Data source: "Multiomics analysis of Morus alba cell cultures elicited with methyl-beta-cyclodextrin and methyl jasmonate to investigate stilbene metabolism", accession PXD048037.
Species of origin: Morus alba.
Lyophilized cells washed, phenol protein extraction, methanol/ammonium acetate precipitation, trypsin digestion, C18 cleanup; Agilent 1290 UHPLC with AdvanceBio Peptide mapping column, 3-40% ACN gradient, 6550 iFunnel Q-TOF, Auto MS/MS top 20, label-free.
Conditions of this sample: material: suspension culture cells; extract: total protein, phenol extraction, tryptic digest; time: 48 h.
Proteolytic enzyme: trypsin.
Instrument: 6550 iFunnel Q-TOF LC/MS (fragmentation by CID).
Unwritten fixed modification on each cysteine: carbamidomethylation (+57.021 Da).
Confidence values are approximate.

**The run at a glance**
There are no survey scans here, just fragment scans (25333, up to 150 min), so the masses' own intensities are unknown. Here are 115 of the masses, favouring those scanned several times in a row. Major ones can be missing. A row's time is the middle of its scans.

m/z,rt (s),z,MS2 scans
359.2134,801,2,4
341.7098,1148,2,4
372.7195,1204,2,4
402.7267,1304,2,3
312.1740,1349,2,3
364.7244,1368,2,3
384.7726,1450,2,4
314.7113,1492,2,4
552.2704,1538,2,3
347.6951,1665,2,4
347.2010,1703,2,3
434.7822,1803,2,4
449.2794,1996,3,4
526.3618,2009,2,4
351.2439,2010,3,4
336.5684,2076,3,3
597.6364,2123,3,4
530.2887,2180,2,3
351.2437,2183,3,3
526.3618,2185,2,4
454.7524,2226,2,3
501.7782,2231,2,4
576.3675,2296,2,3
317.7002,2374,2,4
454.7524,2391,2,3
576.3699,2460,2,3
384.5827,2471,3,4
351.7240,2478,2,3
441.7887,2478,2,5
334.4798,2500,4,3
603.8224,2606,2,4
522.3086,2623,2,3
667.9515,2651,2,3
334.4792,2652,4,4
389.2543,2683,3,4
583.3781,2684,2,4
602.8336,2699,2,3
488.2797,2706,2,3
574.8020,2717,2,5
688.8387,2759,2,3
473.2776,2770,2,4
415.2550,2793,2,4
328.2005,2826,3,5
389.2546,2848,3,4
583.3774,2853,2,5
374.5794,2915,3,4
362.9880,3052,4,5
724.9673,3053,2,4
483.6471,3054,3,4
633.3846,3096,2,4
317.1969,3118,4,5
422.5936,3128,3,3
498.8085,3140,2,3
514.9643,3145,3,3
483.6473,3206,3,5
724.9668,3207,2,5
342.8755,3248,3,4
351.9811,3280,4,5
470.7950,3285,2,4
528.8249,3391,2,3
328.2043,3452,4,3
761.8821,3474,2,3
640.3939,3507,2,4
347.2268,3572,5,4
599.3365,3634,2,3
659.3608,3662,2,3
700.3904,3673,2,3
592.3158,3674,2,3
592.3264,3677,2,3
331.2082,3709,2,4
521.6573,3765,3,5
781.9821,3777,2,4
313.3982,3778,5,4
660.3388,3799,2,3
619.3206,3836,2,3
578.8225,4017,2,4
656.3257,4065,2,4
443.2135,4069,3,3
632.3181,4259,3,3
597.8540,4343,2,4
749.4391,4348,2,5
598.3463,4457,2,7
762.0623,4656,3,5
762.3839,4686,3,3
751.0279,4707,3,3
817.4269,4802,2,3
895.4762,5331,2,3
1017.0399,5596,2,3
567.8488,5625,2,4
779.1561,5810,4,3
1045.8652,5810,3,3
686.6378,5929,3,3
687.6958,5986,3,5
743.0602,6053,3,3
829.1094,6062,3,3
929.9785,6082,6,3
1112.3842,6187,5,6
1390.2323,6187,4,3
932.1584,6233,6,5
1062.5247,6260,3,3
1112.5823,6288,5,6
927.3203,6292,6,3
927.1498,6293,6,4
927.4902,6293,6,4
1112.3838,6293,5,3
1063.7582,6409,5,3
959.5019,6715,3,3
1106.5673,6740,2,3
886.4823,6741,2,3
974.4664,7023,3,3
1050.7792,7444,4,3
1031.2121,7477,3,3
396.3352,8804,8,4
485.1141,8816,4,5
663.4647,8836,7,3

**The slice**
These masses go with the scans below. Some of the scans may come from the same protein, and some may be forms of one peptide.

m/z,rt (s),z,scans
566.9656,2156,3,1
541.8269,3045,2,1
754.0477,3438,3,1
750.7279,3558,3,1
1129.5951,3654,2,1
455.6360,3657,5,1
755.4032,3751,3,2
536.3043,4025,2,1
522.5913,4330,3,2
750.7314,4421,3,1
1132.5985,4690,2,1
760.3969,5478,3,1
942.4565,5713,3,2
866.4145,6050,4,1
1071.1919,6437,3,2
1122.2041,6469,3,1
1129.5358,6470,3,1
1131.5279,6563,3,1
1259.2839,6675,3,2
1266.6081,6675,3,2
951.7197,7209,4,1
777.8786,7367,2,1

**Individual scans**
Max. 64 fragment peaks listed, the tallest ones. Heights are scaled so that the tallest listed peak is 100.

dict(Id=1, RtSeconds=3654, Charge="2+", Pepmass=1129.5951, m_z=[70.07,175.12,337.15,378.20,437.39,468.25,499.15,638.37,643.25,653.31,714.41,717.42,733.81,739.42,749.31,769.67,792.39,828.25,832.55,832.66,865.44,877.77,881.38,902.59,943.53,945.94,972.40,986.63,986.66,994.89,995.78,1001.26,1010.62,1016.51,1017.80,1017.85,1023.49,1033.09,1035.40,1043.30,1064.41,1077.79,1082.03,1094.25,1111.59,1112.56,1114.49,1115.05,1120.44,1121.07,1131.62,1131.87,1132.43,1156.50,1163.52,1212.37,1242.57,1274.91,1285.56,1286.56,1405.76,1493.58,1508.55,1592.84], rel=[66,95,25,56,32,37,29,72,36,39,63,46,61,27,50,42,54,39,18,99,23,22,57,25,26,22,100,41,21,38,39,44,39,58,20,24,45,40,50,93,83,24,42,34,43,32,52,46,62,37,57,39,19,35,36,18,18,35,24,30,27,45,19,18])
Matched peaks: y1 +R = 175.12; y6 = 638.37; y7 +T = 739.42; y19²⁺ = 1016.51; b6 = 653.31; prec-NH3²⁺ = 1121.07; Imm-P = 70.07
Candidate sequences:
- LISTSEVILPNSENTVGGHLR plus a sodium ion in place of a proton (+21.982 Da), site not determined: tentative

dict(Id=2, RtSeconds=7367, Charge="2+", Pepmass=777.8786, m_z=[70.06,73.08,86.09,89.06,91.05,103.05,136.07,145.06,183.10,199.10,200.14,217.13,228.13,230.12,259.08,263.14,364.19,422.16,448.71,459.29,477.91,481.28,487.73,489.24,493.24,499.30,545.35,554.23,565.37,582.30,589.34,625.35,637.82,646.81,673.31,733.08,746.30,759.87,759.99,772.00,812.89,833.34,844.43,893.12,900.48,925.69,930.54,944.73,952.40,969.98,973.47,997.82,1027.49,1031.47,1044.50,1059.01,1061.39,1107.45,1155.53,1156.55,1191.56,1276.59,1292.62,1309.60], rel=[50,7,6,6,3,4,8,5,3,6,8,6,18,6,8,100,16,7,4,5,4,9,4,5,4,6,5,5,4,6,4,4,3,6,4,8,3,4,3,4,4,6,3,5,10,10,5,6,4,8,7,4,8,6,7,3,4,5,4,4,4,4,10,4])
Matched peaks: y2 +PF = 263.14; y3 +T = 364.19; y5 +AF = 582.30; b2 +NI = 228.13; b7 = 844.43; b8 +E = 973.47; b9 +A = 1044.50; b10 +F = 1191.56; b11 +T = 1292.62; y4-H2O = 493.24; y11-H2O = 1309.60; b9-NH3 = 1027.49; a2 = 200.14; Imm-P = 70.06
Candidate sequences:
- NILTCLEEAFTPF: confident

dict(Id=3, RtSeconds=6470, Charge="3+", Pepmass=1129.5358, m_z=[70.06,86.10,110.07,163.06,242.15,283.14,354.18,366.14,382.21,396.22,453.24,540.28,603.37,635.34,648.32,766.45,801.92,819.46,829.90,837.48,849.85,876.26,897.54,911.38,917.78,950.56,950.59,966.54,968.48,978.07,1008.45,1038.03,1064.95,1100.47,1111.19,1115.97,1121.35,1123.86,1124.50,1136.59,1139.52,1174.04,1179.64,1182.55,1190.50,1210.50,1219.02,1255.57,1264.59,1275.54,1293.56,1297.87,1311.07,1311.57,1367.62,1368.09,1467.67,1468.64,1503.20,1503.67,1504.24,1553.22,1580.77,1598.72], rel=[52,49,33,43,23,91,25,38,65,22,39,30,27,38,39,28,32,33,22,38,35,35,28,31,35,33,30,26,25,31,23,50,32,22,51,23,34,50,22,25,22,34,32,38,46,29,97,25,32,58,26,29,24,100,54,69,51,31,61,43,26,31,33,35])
Matched peaks: y4 = 648.32; y12 = 1598.72; y19²⁺ = 1190.50; y20²⁺ +G = 1219.02; y21²⁺ +I = 1275.54; y22²⁺ +A = 1311.07; y23²⁺ +L = 1367.62; y25²⁺ +SI = 1467.67; y26²⁺ +A = 1503.20; b4 = 283.14; b5 +V = 382.21; b6 +A = 453.24; b7 +S = 540.28; b9 +IL = 766.45; b10 +A = 837.48; b11 +I = 950.56; y20-NH3²⁺ = 1210.50; b8-H2O = 635.34; b10-H2O = 819.46; prec-NH3³⁺ = 1123.86; Imm-P = 70.06; Imm-L/I = 86.10
Candidate sequences:
- GGPAVASILAIGTANPDNFFNQADYPDYYFR plus a sodium ion in place of a proton (+21.982 Da), site not determined: tentative

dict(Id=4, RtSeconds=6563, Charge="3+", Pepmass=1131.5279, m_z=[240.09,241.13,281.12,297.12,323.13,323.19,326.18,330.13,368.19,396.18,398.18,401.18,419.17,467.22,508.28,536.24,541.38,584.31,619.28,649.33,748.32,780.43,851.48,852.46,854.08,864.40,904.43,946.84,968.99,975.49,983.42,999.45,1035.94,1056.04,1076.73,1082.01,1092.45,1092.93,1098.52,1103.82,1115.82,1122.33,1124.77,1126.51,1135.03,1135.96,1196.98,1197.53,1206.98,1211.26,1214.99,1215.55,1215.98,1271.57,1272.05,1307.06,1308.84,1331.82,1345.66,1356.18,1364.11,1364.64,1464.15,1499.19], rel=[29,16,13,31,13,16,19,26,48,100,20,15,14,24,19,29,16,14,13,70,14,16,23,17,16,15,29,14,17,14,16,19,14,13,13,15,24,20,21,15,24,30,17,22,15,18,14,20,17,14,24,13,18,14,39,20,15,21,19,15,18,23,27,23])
Matched peaks: y17²⁺ = 1092.45; y18²⁺ +S = 1135.96; y20²⁺ +GT = 1214.99; y21²⁺ +I = 1271.57; y22²⁺ +A = 1307.06; y26²⁺ = 1499.19; b10 = 851.48
Candidate sequences:
- AGPAVASILAIGTSNPSNYFNQAEYADYYFR and a sodium ion in place of a proton (+21.982 Da), position not fixed by the fragments: doubtful
- AMMCIIRHEENGIYLEMRHLSVEDSDDK as its M+1 isotope: doubtful

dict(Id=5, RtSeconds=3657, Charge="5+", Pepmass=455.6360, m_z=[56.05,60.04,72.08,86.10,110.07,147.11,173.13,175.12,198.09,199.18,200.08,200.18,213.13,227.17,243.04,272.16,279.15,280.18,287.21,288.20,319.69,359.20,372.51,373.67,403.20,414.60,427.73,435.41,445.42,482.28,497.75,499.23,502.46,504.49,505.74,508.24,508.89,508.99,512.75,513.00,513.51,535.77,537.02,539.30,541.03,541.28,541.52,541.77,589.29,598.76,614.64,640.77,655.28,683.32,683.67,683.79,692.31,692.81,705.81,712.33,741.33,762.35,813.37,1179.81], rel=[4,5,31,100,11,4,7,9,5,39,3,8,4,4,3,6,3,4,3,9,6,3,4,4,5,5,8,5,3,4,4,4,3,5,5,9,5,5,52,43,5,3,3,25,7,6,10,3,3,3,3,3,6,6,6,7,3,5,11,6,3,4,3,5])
Matched peaks: -
Candidate sequences: no reliable match

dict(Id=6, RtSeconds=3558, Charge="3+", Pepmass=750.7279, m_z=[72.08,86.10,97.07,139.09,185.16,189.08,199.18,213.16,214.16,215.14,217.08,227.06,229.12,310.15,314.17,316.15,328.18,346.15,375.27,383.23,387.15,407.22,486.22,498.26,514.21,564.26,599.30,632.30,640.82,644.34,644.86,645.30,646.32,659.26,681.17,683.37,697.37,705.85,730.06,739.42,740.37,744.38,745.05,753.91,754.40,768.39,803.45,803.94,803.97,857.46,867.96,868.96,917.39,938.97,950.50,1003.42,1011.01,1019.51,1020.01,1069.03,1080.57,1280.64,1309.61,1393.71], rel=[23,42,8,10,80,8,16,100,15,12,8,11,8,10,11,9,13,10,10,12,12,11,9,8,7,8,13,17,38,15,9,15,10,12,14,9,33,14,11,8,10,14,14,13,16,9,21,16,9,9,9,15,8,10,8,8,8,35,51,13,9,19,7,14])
Matched peaks: y7 = 739.42; y12 = 1280.64; y12²⁺ = 640.82; y13 +L = 1393.71; y13²⁺ = 697.37; y14²⁺ +I = 753.91; y15²⁺ +V = 803.45; y16²⁺ +E = 867.96; y19²⁺ +STS(+27.99) = 1019.51; y20²⁺ +V = 1069.03; b2 +LV = 213.16; b6 = 645.30; b7 +V = 744.38; b8 +I = 857.46; y12-NH3²⁺ = 632.30; y19-NH3²⁺ = 1011.01; b4-H2O = 383.23; b5-H2O = 498.26; a2 = 185.16; prec-NH3³⁺ = 745.05; internal TS(+27.99) = 217.08; Imm-V = 72.08; Imm-L/I = 86.10; y19²⁺ 13C = 1020.01
Candidate sequences:
- LVSTS(+27.99)EVILPNSENTVGGHLR: doubtful
- LVS(+27.99)TSEVILPNSENTVGGHLR: doubtful

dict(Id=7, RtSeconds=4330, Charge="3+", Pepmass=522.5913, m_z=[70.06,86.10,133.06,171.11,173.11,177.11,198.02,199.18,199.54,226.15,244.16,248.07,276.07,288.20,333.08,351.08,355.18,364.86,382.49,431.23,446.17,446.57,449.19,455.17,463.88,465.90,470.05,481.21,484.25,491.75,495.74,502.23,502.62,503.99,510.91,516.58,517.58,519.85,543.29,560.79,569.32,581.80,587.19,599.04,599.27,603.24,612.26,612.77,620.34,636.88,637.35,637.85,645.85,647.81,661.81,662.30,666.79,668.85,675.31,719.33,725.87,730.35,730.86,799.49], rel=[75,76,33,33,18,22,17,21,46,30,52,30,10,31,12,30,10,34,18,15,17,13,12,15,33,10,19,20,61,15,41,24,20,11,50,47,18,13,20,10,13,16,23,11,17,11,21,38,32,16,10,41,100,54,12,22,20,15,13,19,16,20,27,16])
Matched peaks: -
Candidate sequences: no reliable match

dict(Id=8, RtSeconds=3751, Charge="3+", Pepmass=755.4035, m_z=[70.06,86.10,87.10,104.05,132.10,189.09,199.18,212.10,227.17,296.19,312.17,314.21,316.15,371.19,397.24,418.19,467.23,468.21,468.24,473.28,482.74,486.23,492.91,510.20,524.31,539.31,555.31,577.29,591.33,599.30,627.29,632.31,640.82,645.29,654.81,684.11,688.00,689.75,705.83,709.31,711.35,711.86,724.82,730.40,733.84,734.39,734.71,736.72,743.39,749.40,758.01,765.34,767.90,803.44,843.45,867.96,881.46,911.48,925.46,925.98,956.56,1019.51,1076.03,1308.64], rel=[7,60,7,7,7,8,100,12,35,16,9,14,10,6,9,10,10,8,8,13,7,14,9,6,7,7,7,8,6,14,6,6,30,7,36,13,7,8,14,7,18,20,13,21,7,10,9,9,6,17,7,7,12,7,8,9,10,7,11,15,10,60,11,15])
Matched peaks: y5 = 539.31; y8 +NT(+27.99)V = 881.46; y12 = 1308.64; y12²⁺ = 654.81; y13²⁺ +L = 711.35; y14²⁺ +I = 767.90; y17²⁺ +SEV = 925.46; y19²⁺ +ST = 1019.51; b2 +LI = 227.17; b3 +S = 314.21; b7 = 730.40; b9 +IL = 956.56; b3-H2O = 296.19; b4-H2O = 397.24; a2 = 199.18; prec-H2O³⁺ = 749.40; internal ST = 189.09; Imm-P = 70.06; Imm-L/I = 86.10; y13²⁺ 13C = 711.86
Candidate sequences:
- LISTSEVILPNSENT(+27.99)VGGHLR: doubtful

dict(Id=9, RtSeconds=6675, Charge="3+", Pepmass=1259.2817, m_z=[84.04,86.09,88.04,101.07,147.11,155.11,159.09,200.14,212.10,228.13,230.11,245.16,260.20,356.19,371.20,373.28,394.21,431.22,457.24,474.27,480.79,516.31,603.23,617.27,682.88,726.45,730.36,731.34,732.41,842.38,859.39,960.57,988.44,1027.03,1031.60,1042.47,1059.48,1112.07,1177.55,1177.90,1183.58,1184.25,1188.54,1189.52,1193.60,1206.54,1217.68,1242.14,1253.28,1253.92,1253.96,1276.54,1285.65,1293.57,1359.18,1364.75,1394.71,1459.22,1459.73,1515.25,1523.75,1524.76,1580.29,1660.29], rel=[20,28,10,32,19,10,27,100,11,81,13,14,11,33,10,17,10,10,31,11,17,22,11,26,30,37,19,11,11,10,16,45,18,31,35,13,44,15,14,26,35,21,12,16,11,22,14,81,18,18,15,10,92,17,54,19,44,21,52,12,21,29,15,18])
Matched peaks: y1 +K = 147.11; y2 +I = 260.20; y3 +I = 373.28; y8 = 726.45; y10 +PH = 960.57; y10²⁺ = 480.79; y11 +A = 1031.60; y11²⁺ = 516.31; y12 +W = 1217.68; y13 +F = 1364.75; y13²⁺ = 682.88; y14²⁺ +V = 732.41; y19²⁺ = 1027.03; y21²⁺ +GI = 1112.07; y22²⁺ +Y = 1193.60; y23²⁺ +P = 1242.14; y24²⁺ +S = 1285.65; y25²⁺ +F = 1359.18; y26²⁺ +A = 1394.71; y27²⁺ +E = 1459.22; y28²⁺ +E = 1523.75; y29²⁺ +L = 1580.29; y30²⁺ +C = 1660.29; y32³⁺ +QT = 1183.58; b2 +NI = 228.13; b3 +Q = 356.19; b4 +T = 457.24; b5 +C = 617.27; b6 +L = 730.36; b7 +E = 859.39; b8 +E = 988.44; b9 +A = 1059.48; b10 +F = 1206.54; b11 +S = 1293.57; y28-NH3²⁺ = 1515.25; b7-NH3 = 842.38; b9-NH3 = 1042.47; b10-H2O = 1188.54; b10-NH3 = 1189.52; b11-NH3 = 1276.54; a2 = 200.14; prec-H2O³⁺ = 1253.28; internal PGG = 212.10; internal QT = 230.11; Imm-L/I = 86.09; Imm-Q = 101.07; Imm-W = 159.09; y27²⁺ 13C = 1459.73
Candidate sequences:
- NIQTCLEEAFSPYGISDWNSVFWAPHPGGAAIIK: confident

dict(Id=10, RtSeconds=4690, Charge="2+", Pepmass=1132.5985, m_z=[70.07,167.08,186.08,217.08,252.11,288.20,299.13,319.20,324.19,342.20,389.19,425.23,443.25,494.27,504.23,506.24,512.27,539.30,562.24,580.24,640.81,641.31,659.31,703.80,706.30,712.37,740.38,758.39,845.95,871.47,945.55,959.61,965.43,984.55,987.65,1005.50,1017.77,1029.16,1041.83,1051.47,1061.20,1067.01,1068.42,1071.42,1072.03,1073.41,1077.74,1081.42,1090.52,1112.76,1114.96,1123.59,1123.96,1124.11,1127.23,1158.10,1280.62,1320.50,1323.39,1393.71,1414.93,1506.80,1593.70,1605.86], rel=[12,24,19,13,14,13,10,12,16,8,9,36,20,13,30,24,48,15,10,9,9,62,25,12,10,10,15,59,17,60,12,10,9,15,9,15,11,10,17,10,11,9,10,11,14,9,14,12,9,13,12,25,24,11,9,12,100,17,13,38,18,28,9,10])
Matched peaks: y2 +LR = 288.20; y5 +GGH = 539.30; y12 = 1280.62; y12²⁺ = 640.81; y13 +L = 1393.71; y14 +I = 1506.80; y15 +V = 1605.86; y19²⁺ = 1005.50; b3 +(+27.99)-LIS = 342.20; b4 +T = 443.25; b6 +SE = 659.31; b7 +V = 758.39; b8 +I = 871.47; b9 +L = 984.55; b3-H2O = 324.19; b4-H2O = 425.23; b5-H2O = 512.27; b6-H2O = 641.31; b7-H2O = 740.38; prec-H2O²⁺ = 1123.59; internal SE = 217.08; internal GGH = 252.11; internal PNS = 299.13
Candidate sequences:
- (+27.99)-LISTSEVILPNSENTVGGHLR: tentative

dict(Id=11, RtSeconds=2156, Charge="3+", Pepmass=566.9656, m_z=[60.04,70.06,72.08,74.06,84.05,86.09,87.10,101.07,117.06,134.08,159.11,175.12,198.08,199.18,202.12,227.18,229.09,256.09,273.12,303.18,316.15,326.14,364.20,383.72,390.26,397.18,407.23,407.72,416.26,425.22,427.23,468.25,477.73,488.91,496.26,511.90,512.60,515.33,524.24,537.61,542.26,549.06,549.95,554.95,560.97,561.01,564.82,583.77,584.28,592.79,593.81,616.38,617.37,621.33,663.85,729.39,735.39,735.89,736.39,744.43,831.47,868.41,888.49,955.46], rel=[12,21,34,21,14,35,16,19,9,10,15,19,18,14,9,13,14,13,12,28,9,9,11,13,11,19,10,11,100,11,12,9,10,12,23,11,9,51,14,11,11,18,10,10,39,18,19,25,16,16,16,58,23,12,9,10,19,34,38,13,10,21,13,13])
Matched peaks: y1 +R = 175.12; y2 +Q = 303.18; y3 +I = 416.26; y4 +V = 515.33; y5 +T = 616.38; y6 +Q = 744.43; y7 +S = 831.47; y8 +G = 888.49; b4 = 397.18; b5 +V = 496.26; b9 = 868.41; b10 +S = 955.46; y6-NH3²⁺ = 364.20; y7-NH3²⁺ = 407.72; y11-NH3²⁺ = 593.81; a5 = 468.25; internal NN = 229.09; internal GSQ = 273.12; internal PNNV = 425.22; Imm-S = 60.04; Imm-P = 70.06; Imm-V = 72.08; Imm-T = 74.06; Imm-E-H2O = 84.05; Imm-L/I = 86.09; Imm-Q = 101.07
Candidate sequences:
- APNNVSVEGSQTVIQR: confident

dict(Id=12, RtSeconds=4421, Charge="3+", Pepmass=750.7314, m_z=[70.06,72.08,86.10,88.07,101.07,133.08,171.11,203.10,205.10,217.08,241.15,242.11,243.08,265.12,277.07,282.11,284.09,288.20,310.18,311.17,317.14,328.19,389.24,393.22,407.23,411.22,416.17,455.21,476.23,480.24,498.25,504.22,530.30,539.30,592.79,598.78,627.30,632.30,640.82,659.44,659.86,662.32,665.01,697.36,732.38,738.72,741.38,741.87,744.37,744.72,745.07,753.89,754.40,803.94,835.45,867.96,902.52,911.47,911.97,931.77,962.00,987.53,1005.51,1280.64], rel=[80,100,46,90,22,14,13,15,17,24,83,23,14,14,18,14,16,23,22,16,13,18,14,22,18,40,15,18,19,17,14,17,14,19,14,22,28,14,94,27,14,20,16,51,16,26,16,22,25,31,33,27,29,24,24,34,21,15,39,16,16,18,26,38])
Matched peaks: y2 +LR = 288.20; y5 +GGH = 539.30; y12 = 1280.64; y12²⁺ = 640.82; y13²⁺ +L = 697.36; y14²⁺ +I = 753.89; y16²⁺ +EV = 867.96; y17²⁺ +S = 911.47; y18²⁺ +T = 962.00; y19²⁺ +S = 1005.51; b2 +(+27.99)-LV = 241.15; b3 +S = 328.19; b7 = 744.37; y6-NH3²⁺ = 311.17; y8-H2O = 835.45; y12-NH3²⁺ = 632.30; b3-H2O = 310.18; b4-H2O = 411.22; b5-H2O = 498.25; b6-H2O = 627.30; prec-H2O³⁺ = 744.72; internal SE = 217.08; Imm-P = 70.06; Imm-V = 72.08; Imm-L/I = 86.10
Candidate sequences:
- (+27.99)-LVSTSEVILPNSENTVGGHLR: doubtful

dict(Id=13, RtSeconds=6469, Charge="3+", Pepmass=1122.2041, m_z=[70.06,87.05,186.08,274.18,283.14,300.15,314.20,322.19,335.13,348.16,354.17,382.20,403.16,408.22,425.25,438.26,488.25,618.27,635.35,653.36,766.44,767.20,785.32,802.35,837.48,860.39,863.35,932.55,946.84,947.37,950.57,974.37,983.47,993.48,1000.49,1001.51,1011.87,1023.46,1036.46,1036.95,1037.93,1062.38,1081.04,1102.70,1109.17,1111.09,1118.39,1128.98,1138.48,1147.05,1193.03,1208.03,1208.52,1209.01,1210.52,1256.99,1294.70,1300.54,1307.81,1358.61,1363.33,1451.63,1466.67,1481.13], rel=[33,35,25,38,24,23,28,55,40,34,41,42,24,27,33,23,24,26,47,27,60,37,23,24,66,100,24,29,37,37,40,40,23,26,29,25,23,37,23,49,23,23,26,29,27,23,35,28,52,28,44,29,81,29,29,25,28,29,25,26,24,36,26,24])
Matched peaks: y2 +FR = 322.19; y6 = 860.39; y7 +Y = 1023.46; y8 +D = 1138.48; y11 +NQA = 1451.63; y16²⁺ = 1036.46; y18²⁺ +AN = 1128.98; y20²⁺ +GT = 1208.03; b4 = 283.14; b5 +V = 382.20; b8 +ASI = 653.36; b9 +L = 766.44; b10 +A = 837.48; b11 +I = 950.57; b8-H2O = 635.35; b11-H2O = 932.55; Imm-P = 70.06; y20²⁺ 13C = 1208.52
Candidate sequences:
- GGPAVASILAIGTANPDNFFNQADYPDYYFR: fairly confident

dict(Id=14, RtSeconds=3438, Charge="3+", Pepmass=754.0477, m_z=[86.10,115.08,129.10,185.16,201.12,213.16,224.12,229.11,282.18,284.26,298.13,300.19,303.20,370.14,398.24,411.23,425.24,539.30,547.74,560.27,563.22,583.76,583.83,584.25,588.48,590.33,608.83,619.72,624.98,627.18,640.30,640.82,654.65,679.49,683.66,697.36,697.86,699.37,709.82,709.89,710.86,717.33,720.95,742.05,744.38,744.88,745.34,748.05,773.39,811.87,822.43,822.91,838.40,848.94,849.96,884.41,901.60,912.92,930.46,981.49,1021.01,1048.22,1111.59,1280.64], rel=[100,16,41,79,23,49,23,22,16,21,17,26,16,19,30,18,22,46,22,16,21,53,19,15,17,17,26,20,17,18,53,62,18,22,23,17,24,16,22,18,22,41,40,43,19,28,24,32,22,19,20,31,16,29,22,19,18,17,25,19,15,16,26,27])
Matched peaks: y5 = 539.30; y12 = 1280.64; y12²⁺ = 640.82; y13²⁺ +L = 697.36; y17²⁺ = 930.46; b2 +LV = 213.16; b3 +S = 300.19; b3-H2O = 282.18; a2 = 185.16; prec-H2O³⁺ = 748.05; Imm-L/I = 86.10; y13²⁺ 13C = 697.86
Candidate sequences:
- LVSTSEVILPNSENTVGGHLR, carrying a calcium ion in place of two protons (+37.947 Da) at an undetermined site: tentative

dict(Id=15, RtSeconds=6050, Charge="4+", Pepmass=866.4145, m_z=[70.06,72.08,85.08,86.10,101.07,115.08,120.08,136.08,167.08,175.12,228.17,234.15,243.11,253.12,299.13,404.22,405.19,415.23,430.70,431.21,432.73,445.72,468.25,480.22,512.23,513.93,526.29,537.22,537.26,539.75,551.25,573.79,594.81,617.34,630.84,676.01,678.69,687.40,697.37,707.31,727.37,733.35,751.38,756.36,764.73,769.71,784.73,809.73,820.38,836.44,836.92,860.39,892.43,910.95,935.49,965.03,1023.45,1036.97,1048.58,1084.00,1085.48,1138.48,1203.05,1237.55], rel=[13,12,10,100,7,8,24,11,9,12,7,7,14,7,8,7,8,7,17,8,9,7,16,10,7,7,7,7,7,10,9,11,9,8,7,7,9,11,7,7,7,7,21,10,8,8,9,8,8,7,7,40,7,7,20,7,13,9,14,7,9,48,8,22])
Matched peaks: y1 +R = 175.12; y6 = 860.39; y6²⁺ = 430.70; y7 +Y = 1023.45; y7²⁺ = 512.23; y8 +D = 1138.48; y9 +V = 1237.55; b5 = 480.22; b6 +A = 551.25; b8 +SI = 751.38; b9²⁺ +L = 432.73; b10 +A = 935.49; b10²⁺ = 468.25; b11 +I = 1048.58; b8-H2O = 733.35; b13-H2O²⁺ = 594.81; b18-H2O²⁺ = 836.44; b18-NH3²⁺ = 836.92; internal NQ = 243.11; internal PSNFFN = 707.31; Imm-P = 70.06; Imm-V = 72.08; Imm-L/I = 86.10; Imm-F = 120.08; Imm-Y = 136.08
Candidate sequences:
- GGHEVASILAIGTANPSNFFNQVDYPDYYFR: fairly confident

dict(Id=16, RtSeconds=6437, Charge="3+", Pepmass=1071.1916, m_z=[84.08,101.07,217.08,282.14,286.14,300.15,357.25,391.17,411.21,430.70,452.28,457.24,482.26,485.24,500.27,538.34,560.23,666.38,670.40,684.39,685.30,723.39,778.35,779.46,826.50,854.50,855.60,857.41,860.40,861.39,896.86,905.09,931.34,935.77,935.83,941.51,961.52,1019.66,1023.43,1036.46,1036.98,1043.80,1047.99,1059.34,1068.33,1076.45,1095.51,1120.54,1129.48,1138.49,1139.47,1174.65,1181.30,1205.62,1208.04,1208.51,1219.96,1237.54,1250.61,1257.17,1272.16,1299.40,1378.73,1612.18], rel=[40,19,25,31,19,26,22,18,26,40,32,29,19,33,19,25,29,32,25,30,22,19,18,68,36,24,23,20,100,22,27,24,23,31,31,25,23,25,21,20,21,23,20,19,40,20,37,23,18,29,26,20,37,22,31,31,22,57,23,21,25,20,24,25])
Compared with scan 15, this peptide measures about 251.08 Da lighter. Shared peaks include that scan's y6, y6²⁺, y8 and y9.
Matched peaks: y6 = 860.40; y6²⁺ = 430.70; y8 +DY = 1138.49; y9 +V = 1237.54; y16²⁺ = 1036.46; y20²⁺ = 1208.04; b3 +EVA = 300.15; b5 +SI = 500.27; b7 +LA = 684.39; b9 +IG = 854.50; b3-H2O = 282.14; b5-H2O = 482.26; b7-H2O = 666.38; b8-H2O = 779.46; a9 = 826.50; Imm-Q = 101.07
Candidate sequences:
- EVASILAIGTANPSNFFNQVDYPDYYFR: fairly confident

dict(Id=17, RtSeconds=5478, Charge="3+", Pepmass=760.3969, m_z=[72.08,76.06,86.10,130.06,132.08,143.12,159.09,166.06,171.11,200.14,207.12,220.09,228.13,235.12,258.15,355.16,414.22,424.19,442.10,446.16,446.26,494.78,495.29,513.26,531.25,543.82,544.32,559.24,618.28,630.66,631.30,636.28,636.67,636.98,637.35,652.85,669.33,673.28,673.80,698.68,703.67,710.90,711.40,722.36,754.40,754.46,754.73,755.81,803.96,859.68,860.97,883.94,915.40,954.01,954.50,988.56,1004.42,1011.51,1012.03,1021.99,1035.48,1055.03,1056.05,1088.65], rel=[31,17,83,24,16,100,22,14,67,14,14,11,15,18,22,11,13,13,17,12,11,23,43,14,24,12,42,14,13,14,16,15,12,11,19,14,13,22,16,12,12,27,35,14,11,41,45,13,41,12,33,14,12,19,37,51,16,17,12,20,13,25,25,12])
Matched peaks: y8 = 754.46; y9²⁺ +H = 446.26; y10 +P = 988.56; y10²⁺ = 494.78; y11²⁺ +V = 544.32; y12²⁺ +W = 637.35; y13²⁺ +F = 710.90; y15²⁺ +SV = 803.96; y16²⁺ +N = 860.97; y17²⁺ +W = 954.01; y18²⁺ +D = 1011.51; y19²⁺ +S = 1055.03; b2 +GI = 171.11; b3 +S = 258.15; b5 +DW = 559.24; b6 +N = 673.28; b4-H2O = 355.16; a2 = 143.12; a5 = 531.25; prec-H2O³⁺ = 754.40; prec-NH3³⁺ = 754.73; Imm-V = 72.08; Imm-L/I = 86.10; Imm-W = 159.09; y13²⁺ 13C = 711.40; y17²⁺ 13C = 954.50
Candidate sequences:
- GISDWNSVFWVPHPGGAAILR: confident

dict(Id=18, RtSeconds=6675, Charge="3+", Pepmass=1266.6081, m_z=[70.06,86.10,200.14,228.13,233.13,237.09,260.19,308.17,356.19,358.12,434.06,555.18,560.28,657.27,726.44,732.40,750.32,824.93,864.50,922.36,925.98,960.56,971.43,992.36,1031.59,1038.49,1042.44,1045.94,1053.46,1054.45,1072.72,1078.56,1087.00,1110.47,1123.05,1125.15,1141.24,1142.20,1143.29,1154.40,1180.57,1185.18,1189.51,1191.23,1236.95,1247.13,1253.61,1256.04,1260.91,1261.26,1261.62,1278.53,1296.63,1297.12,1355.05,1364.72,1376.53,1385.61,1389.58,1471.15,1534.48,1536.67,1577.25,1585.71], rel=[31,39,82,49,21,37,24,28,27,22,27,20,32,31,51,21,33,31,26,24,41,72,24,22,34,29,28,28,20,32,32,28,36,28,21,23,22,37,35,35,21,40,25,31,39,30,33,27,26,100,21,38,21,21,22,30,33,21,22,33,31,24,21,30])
Matched peaks: y2 +IK = 260.19; y8 = 726.44; y10 +PH = 960.56; y11 +A = 1031.59; y13 +FW = 1364.72; y14²⁺ +V = 732.40; y17²⁺ +WNS = 925.98; y21²⁺ = 1123.05; y24²⁺ +SPY = 1296.63; b2 +NI = 228.13; b3 +Q = 356.19; b26²⁺ = 1536.67; b8-NH3 = 971.43; b9-NH3 = 1042.44; b10-NH3 = 1189.51; a2 = 200.14; prec-NH3³⁺ = 1260.91; Imm-P = 70.06; Imm-L/I = 86.10
Candidate sequences:
- NIQTCLEEAFSPYGISDWNSVFWAPHPGGAAIIK, carrying a sodium ion in place of a proton (+21.982 Da) at an undetermined site: tentative

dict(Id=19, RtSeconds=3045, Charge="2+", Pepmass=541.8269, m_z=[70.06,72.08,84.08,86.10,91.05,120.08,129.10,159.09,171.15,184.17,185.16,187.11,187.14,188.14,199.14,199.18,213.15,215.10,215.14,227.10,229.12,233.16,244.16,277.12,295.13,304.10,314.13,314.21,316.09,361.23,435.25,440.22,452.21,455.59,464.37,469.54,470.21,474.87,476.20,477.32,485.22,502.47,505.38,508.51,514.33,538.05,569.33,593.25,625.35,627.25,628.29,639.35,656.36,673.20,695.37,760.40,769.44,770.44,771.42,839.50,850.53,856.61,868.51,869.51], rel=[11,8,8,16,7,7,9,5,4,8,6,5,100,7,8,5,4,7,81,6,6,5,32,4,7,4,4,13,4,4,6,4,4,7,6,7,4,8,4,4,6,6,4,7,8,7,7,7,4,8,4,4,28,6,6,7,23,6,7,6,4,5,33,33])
Matched peaks: y2 +PK = 244.16; y5 +PEV = 569.33; y6 +S = 656.36; y7 +L = 769.44; y8 +V = 868.51; b2 +TI = 215.14; b3 +V = 314.21; b5 +LS = 514.33; b8 +PEV = 839.50; y1-H2O = 129.10; a2 = 187.14; internal PE = 227.10; internal EV = 229.12; Imm-P = 70.06; Imm-V = 72.08; Imm-K-NH3 = 84.08; Imm-L/I = 86.10; y8 13C = 869.51
Candidate sequences:
- TIVLSPEVPK: confident

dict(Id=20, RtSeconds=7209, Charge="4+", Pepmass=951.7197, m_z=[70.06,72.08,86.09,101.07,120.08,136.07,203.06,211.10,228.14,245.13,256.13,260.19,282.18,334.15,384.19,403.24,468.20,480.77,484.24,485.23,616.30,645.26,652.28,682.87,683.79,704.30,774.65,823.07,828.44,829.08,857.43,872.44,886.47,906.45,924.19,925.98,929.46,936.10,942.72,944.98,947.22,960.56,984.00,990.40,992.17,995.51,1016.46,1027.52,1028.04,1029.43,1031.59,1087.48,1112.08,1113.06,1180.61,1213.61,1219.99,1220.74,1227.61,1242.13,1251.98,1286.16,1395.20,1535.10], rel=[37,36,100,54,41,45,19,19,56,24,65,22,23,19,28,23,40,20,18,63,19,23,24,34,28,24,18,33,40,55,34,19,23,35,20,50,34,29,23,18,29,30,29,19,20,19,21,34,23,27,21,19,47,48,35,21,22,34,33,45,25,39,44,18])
Matched peaks: y10 = 960.56; y11 +A = 1031.59; y13²⁺ +FW = 682.87; y17²⁺ = 925.98; y21²⁺ = 1112.08; y23²⁺ +PY = 1242.13; y23³⁺ = 828.44; y24³⁺ +S = 857.43; y25³⁺ +F = 906.45; b2 +(+27.99)-NI = 256.13; b3 +Q = 384.19; b4 +T = 485.23; b5 +C = 645.26; b9 = 1087.48; b4-NH3 = 468.20; a2 = 228.14; prec-H2O⁴⁺ = 947.22; Imm-P = 70.06; Imm-V = 72.08; Imm-L/I = 86.09; Imm-F = 120.08; Imm-Y = 136.07
Candidate sequences:
- (+27.99)-NIQTCLEEAFSPYGISDWNSVFWAPHPGGAAIIK: doubtful

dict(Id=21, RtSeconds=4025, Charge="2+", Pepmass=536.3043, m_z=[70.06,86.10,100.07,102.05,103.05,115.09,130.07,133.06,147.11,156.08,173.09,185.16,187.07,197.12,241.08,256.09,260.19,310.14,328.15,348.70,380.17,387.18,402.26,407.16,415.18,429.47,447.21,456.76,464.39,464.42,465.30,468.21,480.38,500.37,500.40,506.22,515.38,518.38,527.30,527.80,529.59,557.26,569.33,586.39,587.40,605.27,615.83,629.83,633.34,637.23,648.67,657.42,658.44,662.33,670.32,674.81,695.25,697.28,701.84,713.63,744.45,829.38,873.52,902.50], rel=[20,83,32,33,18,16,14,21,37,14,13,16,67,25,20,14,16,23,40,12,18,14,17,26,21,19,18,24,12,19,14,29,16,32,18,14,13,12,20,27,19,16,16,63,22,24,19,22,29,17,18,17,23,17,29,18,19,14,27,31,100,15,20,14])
Matched peaks: y1 +K = 147.11; y2 +I = 260.19; y4 +AA = 402.26; y6 +AI = 586.39; y7 +A = 657.42; y8 +S = 744.45; y9 +E = 873.52; b3 +(+27.99)-LGE = 328.15; b4 +S = 415.18; b6 +AA = 557.26; b7 +I = 670.32; y10-H2O²⁺ = 456.76; b3-H2O = 310.14; b5-H2O = 468.21; a4 = 387.18; prec-H2O²⁺ = 527.30; prec-NH3²⁺ = 527.80; Imm-L/I = 86.10; Imm-E = 102.05
Candidate sequences:
- (+27.99)-LGESAAIAAIK: tentative
- (+27.99)-LGESAAIAALK: tentative

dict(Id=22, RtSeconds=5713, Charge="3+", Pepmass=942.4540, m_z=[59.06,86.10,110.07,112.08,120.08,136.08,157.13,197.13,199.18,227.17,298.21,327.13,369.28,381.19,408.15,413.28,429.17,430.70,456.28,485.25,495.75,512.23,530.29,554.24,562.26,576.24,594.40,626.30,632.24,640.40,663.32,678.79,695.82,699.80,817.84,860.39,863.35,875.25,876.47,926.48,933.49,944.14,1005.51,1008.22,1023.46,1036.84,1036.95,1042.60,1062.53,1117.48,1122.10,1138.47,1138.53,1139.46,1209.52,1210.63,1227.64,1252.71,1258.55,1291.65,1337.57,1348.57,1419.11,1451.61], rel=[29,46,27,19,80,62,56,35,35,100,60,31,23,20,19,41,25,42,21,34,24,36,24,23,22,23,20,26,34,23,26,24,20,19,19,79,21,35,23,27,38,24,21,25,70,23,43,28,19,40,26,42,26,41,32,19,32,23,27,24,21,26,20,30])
Compared with scan 13, this peptide measures about 539.25 Da lighter. Recurring here: that scan's y6, y7, y8 and y11.
Matched peaks: y3 +YFR = 485.25; y6 +PDY = 860.39; y6²⁺ = 430.70; y7 +Y = 1023.46; y7²⁺ = 512.23; y8 +D = 1138.47; y9 +A = 1209.52; y10 +Q = 1337.57; y11 +N = 1451.61; b2 +IL = 227.17; b3 +A = 298.21; b7 = 640.40; b12 = 1227.64; b11-H2O = 1062.53; b12-NH3 = 1210.63; a2 = 199.18; internal YY = 327.13; internal NQAD = 429.17; Imm-L/I = 86.10; Imm-F = 120.08; Imm-Y = 136.08
Candidate sequences:
- ILAIGTANPDNFFNQADYPDYYFR: fairly confident

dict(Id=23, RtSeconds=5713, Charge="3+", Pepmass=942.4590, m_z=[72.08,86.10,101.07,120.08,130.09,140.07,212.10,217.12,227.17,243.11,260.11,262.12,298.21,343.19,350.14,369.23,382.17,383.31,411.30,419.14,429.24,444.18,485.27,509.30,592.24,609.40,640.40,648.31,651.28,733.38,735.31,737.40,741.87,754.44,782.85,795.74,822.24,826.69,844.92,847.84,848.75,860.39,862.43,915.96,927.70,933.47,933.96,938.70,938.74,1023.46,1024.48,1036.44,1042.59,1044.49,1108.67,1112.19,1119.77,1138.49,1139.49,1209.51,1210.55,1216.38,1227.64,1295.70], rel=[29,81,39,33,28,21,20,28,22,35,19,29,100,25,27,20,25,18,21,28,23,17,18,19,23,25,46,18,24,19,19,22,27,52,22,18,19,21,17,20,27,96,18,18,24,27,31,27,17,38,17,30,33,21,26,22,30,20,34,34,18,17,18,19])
Compared with scan 15, this peptide measures about 637.27 Da lighter. Shared peaks include scan 15's y6, y7 and y8. Moved by the same mass: that scan's b11 to 411.30 (b4 here).
Matched peaks: y4 = 648.31; y5²⁺ +D = 382.17; y6 +P = 860.39; y7 +Y = 1023.46; y8 +D = 1138.49; b3 +ILA = 298.21; b4 +I = 411.30; b7 +GTA = 640.40; b8 +N = 754.44; b8-NH3 = 737.40; Imm-V = 72.08; Imm-L/I = 86.10; Imm-Q = 101.07; Imm-F = 120.08
Candidate sequences:
- ILAIGTANPSNFFNQVDYPDYYFR: fairly confident

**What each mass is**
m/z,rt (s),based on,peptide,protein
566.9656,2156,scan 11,APNNVSVEGSQTVIQR,a variant or close relative of CHS3
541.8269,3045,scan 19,TIVLSPEVPK,a variant or close relative of CHS3
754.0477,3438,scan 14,LVSTSEVILPNSENTVGGHLR with a calcium ion in place of two protons (+37.947 Da); the site is not settled (only a guess),"a variant or close relative of CHS3, if the peptide is right"
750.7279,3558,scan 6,LVSTS(+27.99)EVILPNSENTVGGHLR (only a guess),"a variant or close relative of CHS3, if the peptide is right"
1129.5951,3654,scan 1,LISTSEVILPNSENTVGGHLR with a sodium ion in place of a proton (+21.982 Da); the site is not settled (only a guess),"a variant or close relative of CHS3, if the peptide is right"
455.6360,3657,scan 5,unassigned,-
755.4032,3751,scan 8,LISTSEVILPNSENT(+27.99)VGGHLR (only a guess),"a variant or close relative of CHS3, if the peptide is right"
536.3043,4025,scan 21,(+27.99)-LGESAAIAAIK (I or L uncertain),a variant or close relative of CHS3
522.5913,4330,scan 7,unassigned,-
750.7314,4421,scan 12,(+27.99)-LVSTSEVILPNSENTVGGHLR (only a guess),"a variant or close relative of CHS3, if the peptide is right"
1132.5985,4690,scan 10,(+27.99)-LISTSEVILPNSENTVGGHLR (only a guess),"a variant or close relative of CHS3, if the peptide is right"
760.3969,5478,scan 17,GISDWNSVFWVPHPGGAAILR,a variant or close relative of CHS3
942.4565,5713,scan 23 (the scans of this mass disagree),ILAIGTANPSNFFNQVDYPDYYFR,a variant or close relative of CHS3
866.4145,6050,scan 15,GGHEVASILAIGTANPSNFFNQVDYPDYYFR,a variant or close relative of CHS3
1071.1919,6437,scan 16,EVASILAIGTANPSNFFNQVDYPDYYFR,a variant or close relative of CHS3
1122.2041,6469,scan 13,GGPAVASILAIGTANPDNFFNQADYPDYYFR,a variant or close relative of CHS3
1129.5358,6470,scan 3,GGPAVASILAIGTANPDNFFNQADYPDYYFR + a sodium ion in place of a proton (+21.982 Da) (site open) (only a guess),"a variant or close relative of CHS3, if the peptide is right"
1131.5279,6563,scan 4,AGPAVASILAIGTSNPSNYFNQAEYADYYFR + a sodium ion in place of a proton (+21.982 Da) (site open) (only a guess),"a variant or close relative of CHS3, if the peptide is right"
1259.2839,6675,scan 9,NIQTCLEEAFSPYGISDWNSVFWAPHPGGAAIIK,a variant or close relative of CHS3
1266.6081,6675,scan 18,"NIQTCLEEAFSPYGISDWNSVFWAPHPGGAAIIK plus a sodium ion in place of a proton (+21.982 Da), site not determined (only a guess)","a variant or close relative of CHS3, if the peptide is right"
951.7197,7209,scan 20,(+27.99)-NIQTCLEEAFSPYGISDWNSVFWAPHPGGAAIIK (only a guess),"a variant or close relative of CHS3, if the peptide is right"
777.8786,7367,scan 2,NILTCLEEAFTPF,a variant or close relative of CHS3

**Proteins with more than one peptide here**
- Scans 2, 9, 11, 13, 15, 16, 17, 19, 21, 22 and 23: 11 peptides of Chalcone synthase 3 (CHS3, A0A0M3STX2, Morus alba) or of its close relatives. Scans 1, 3, 4, 6, 8, 10, 12, 14, 18 and 20 may belong here too.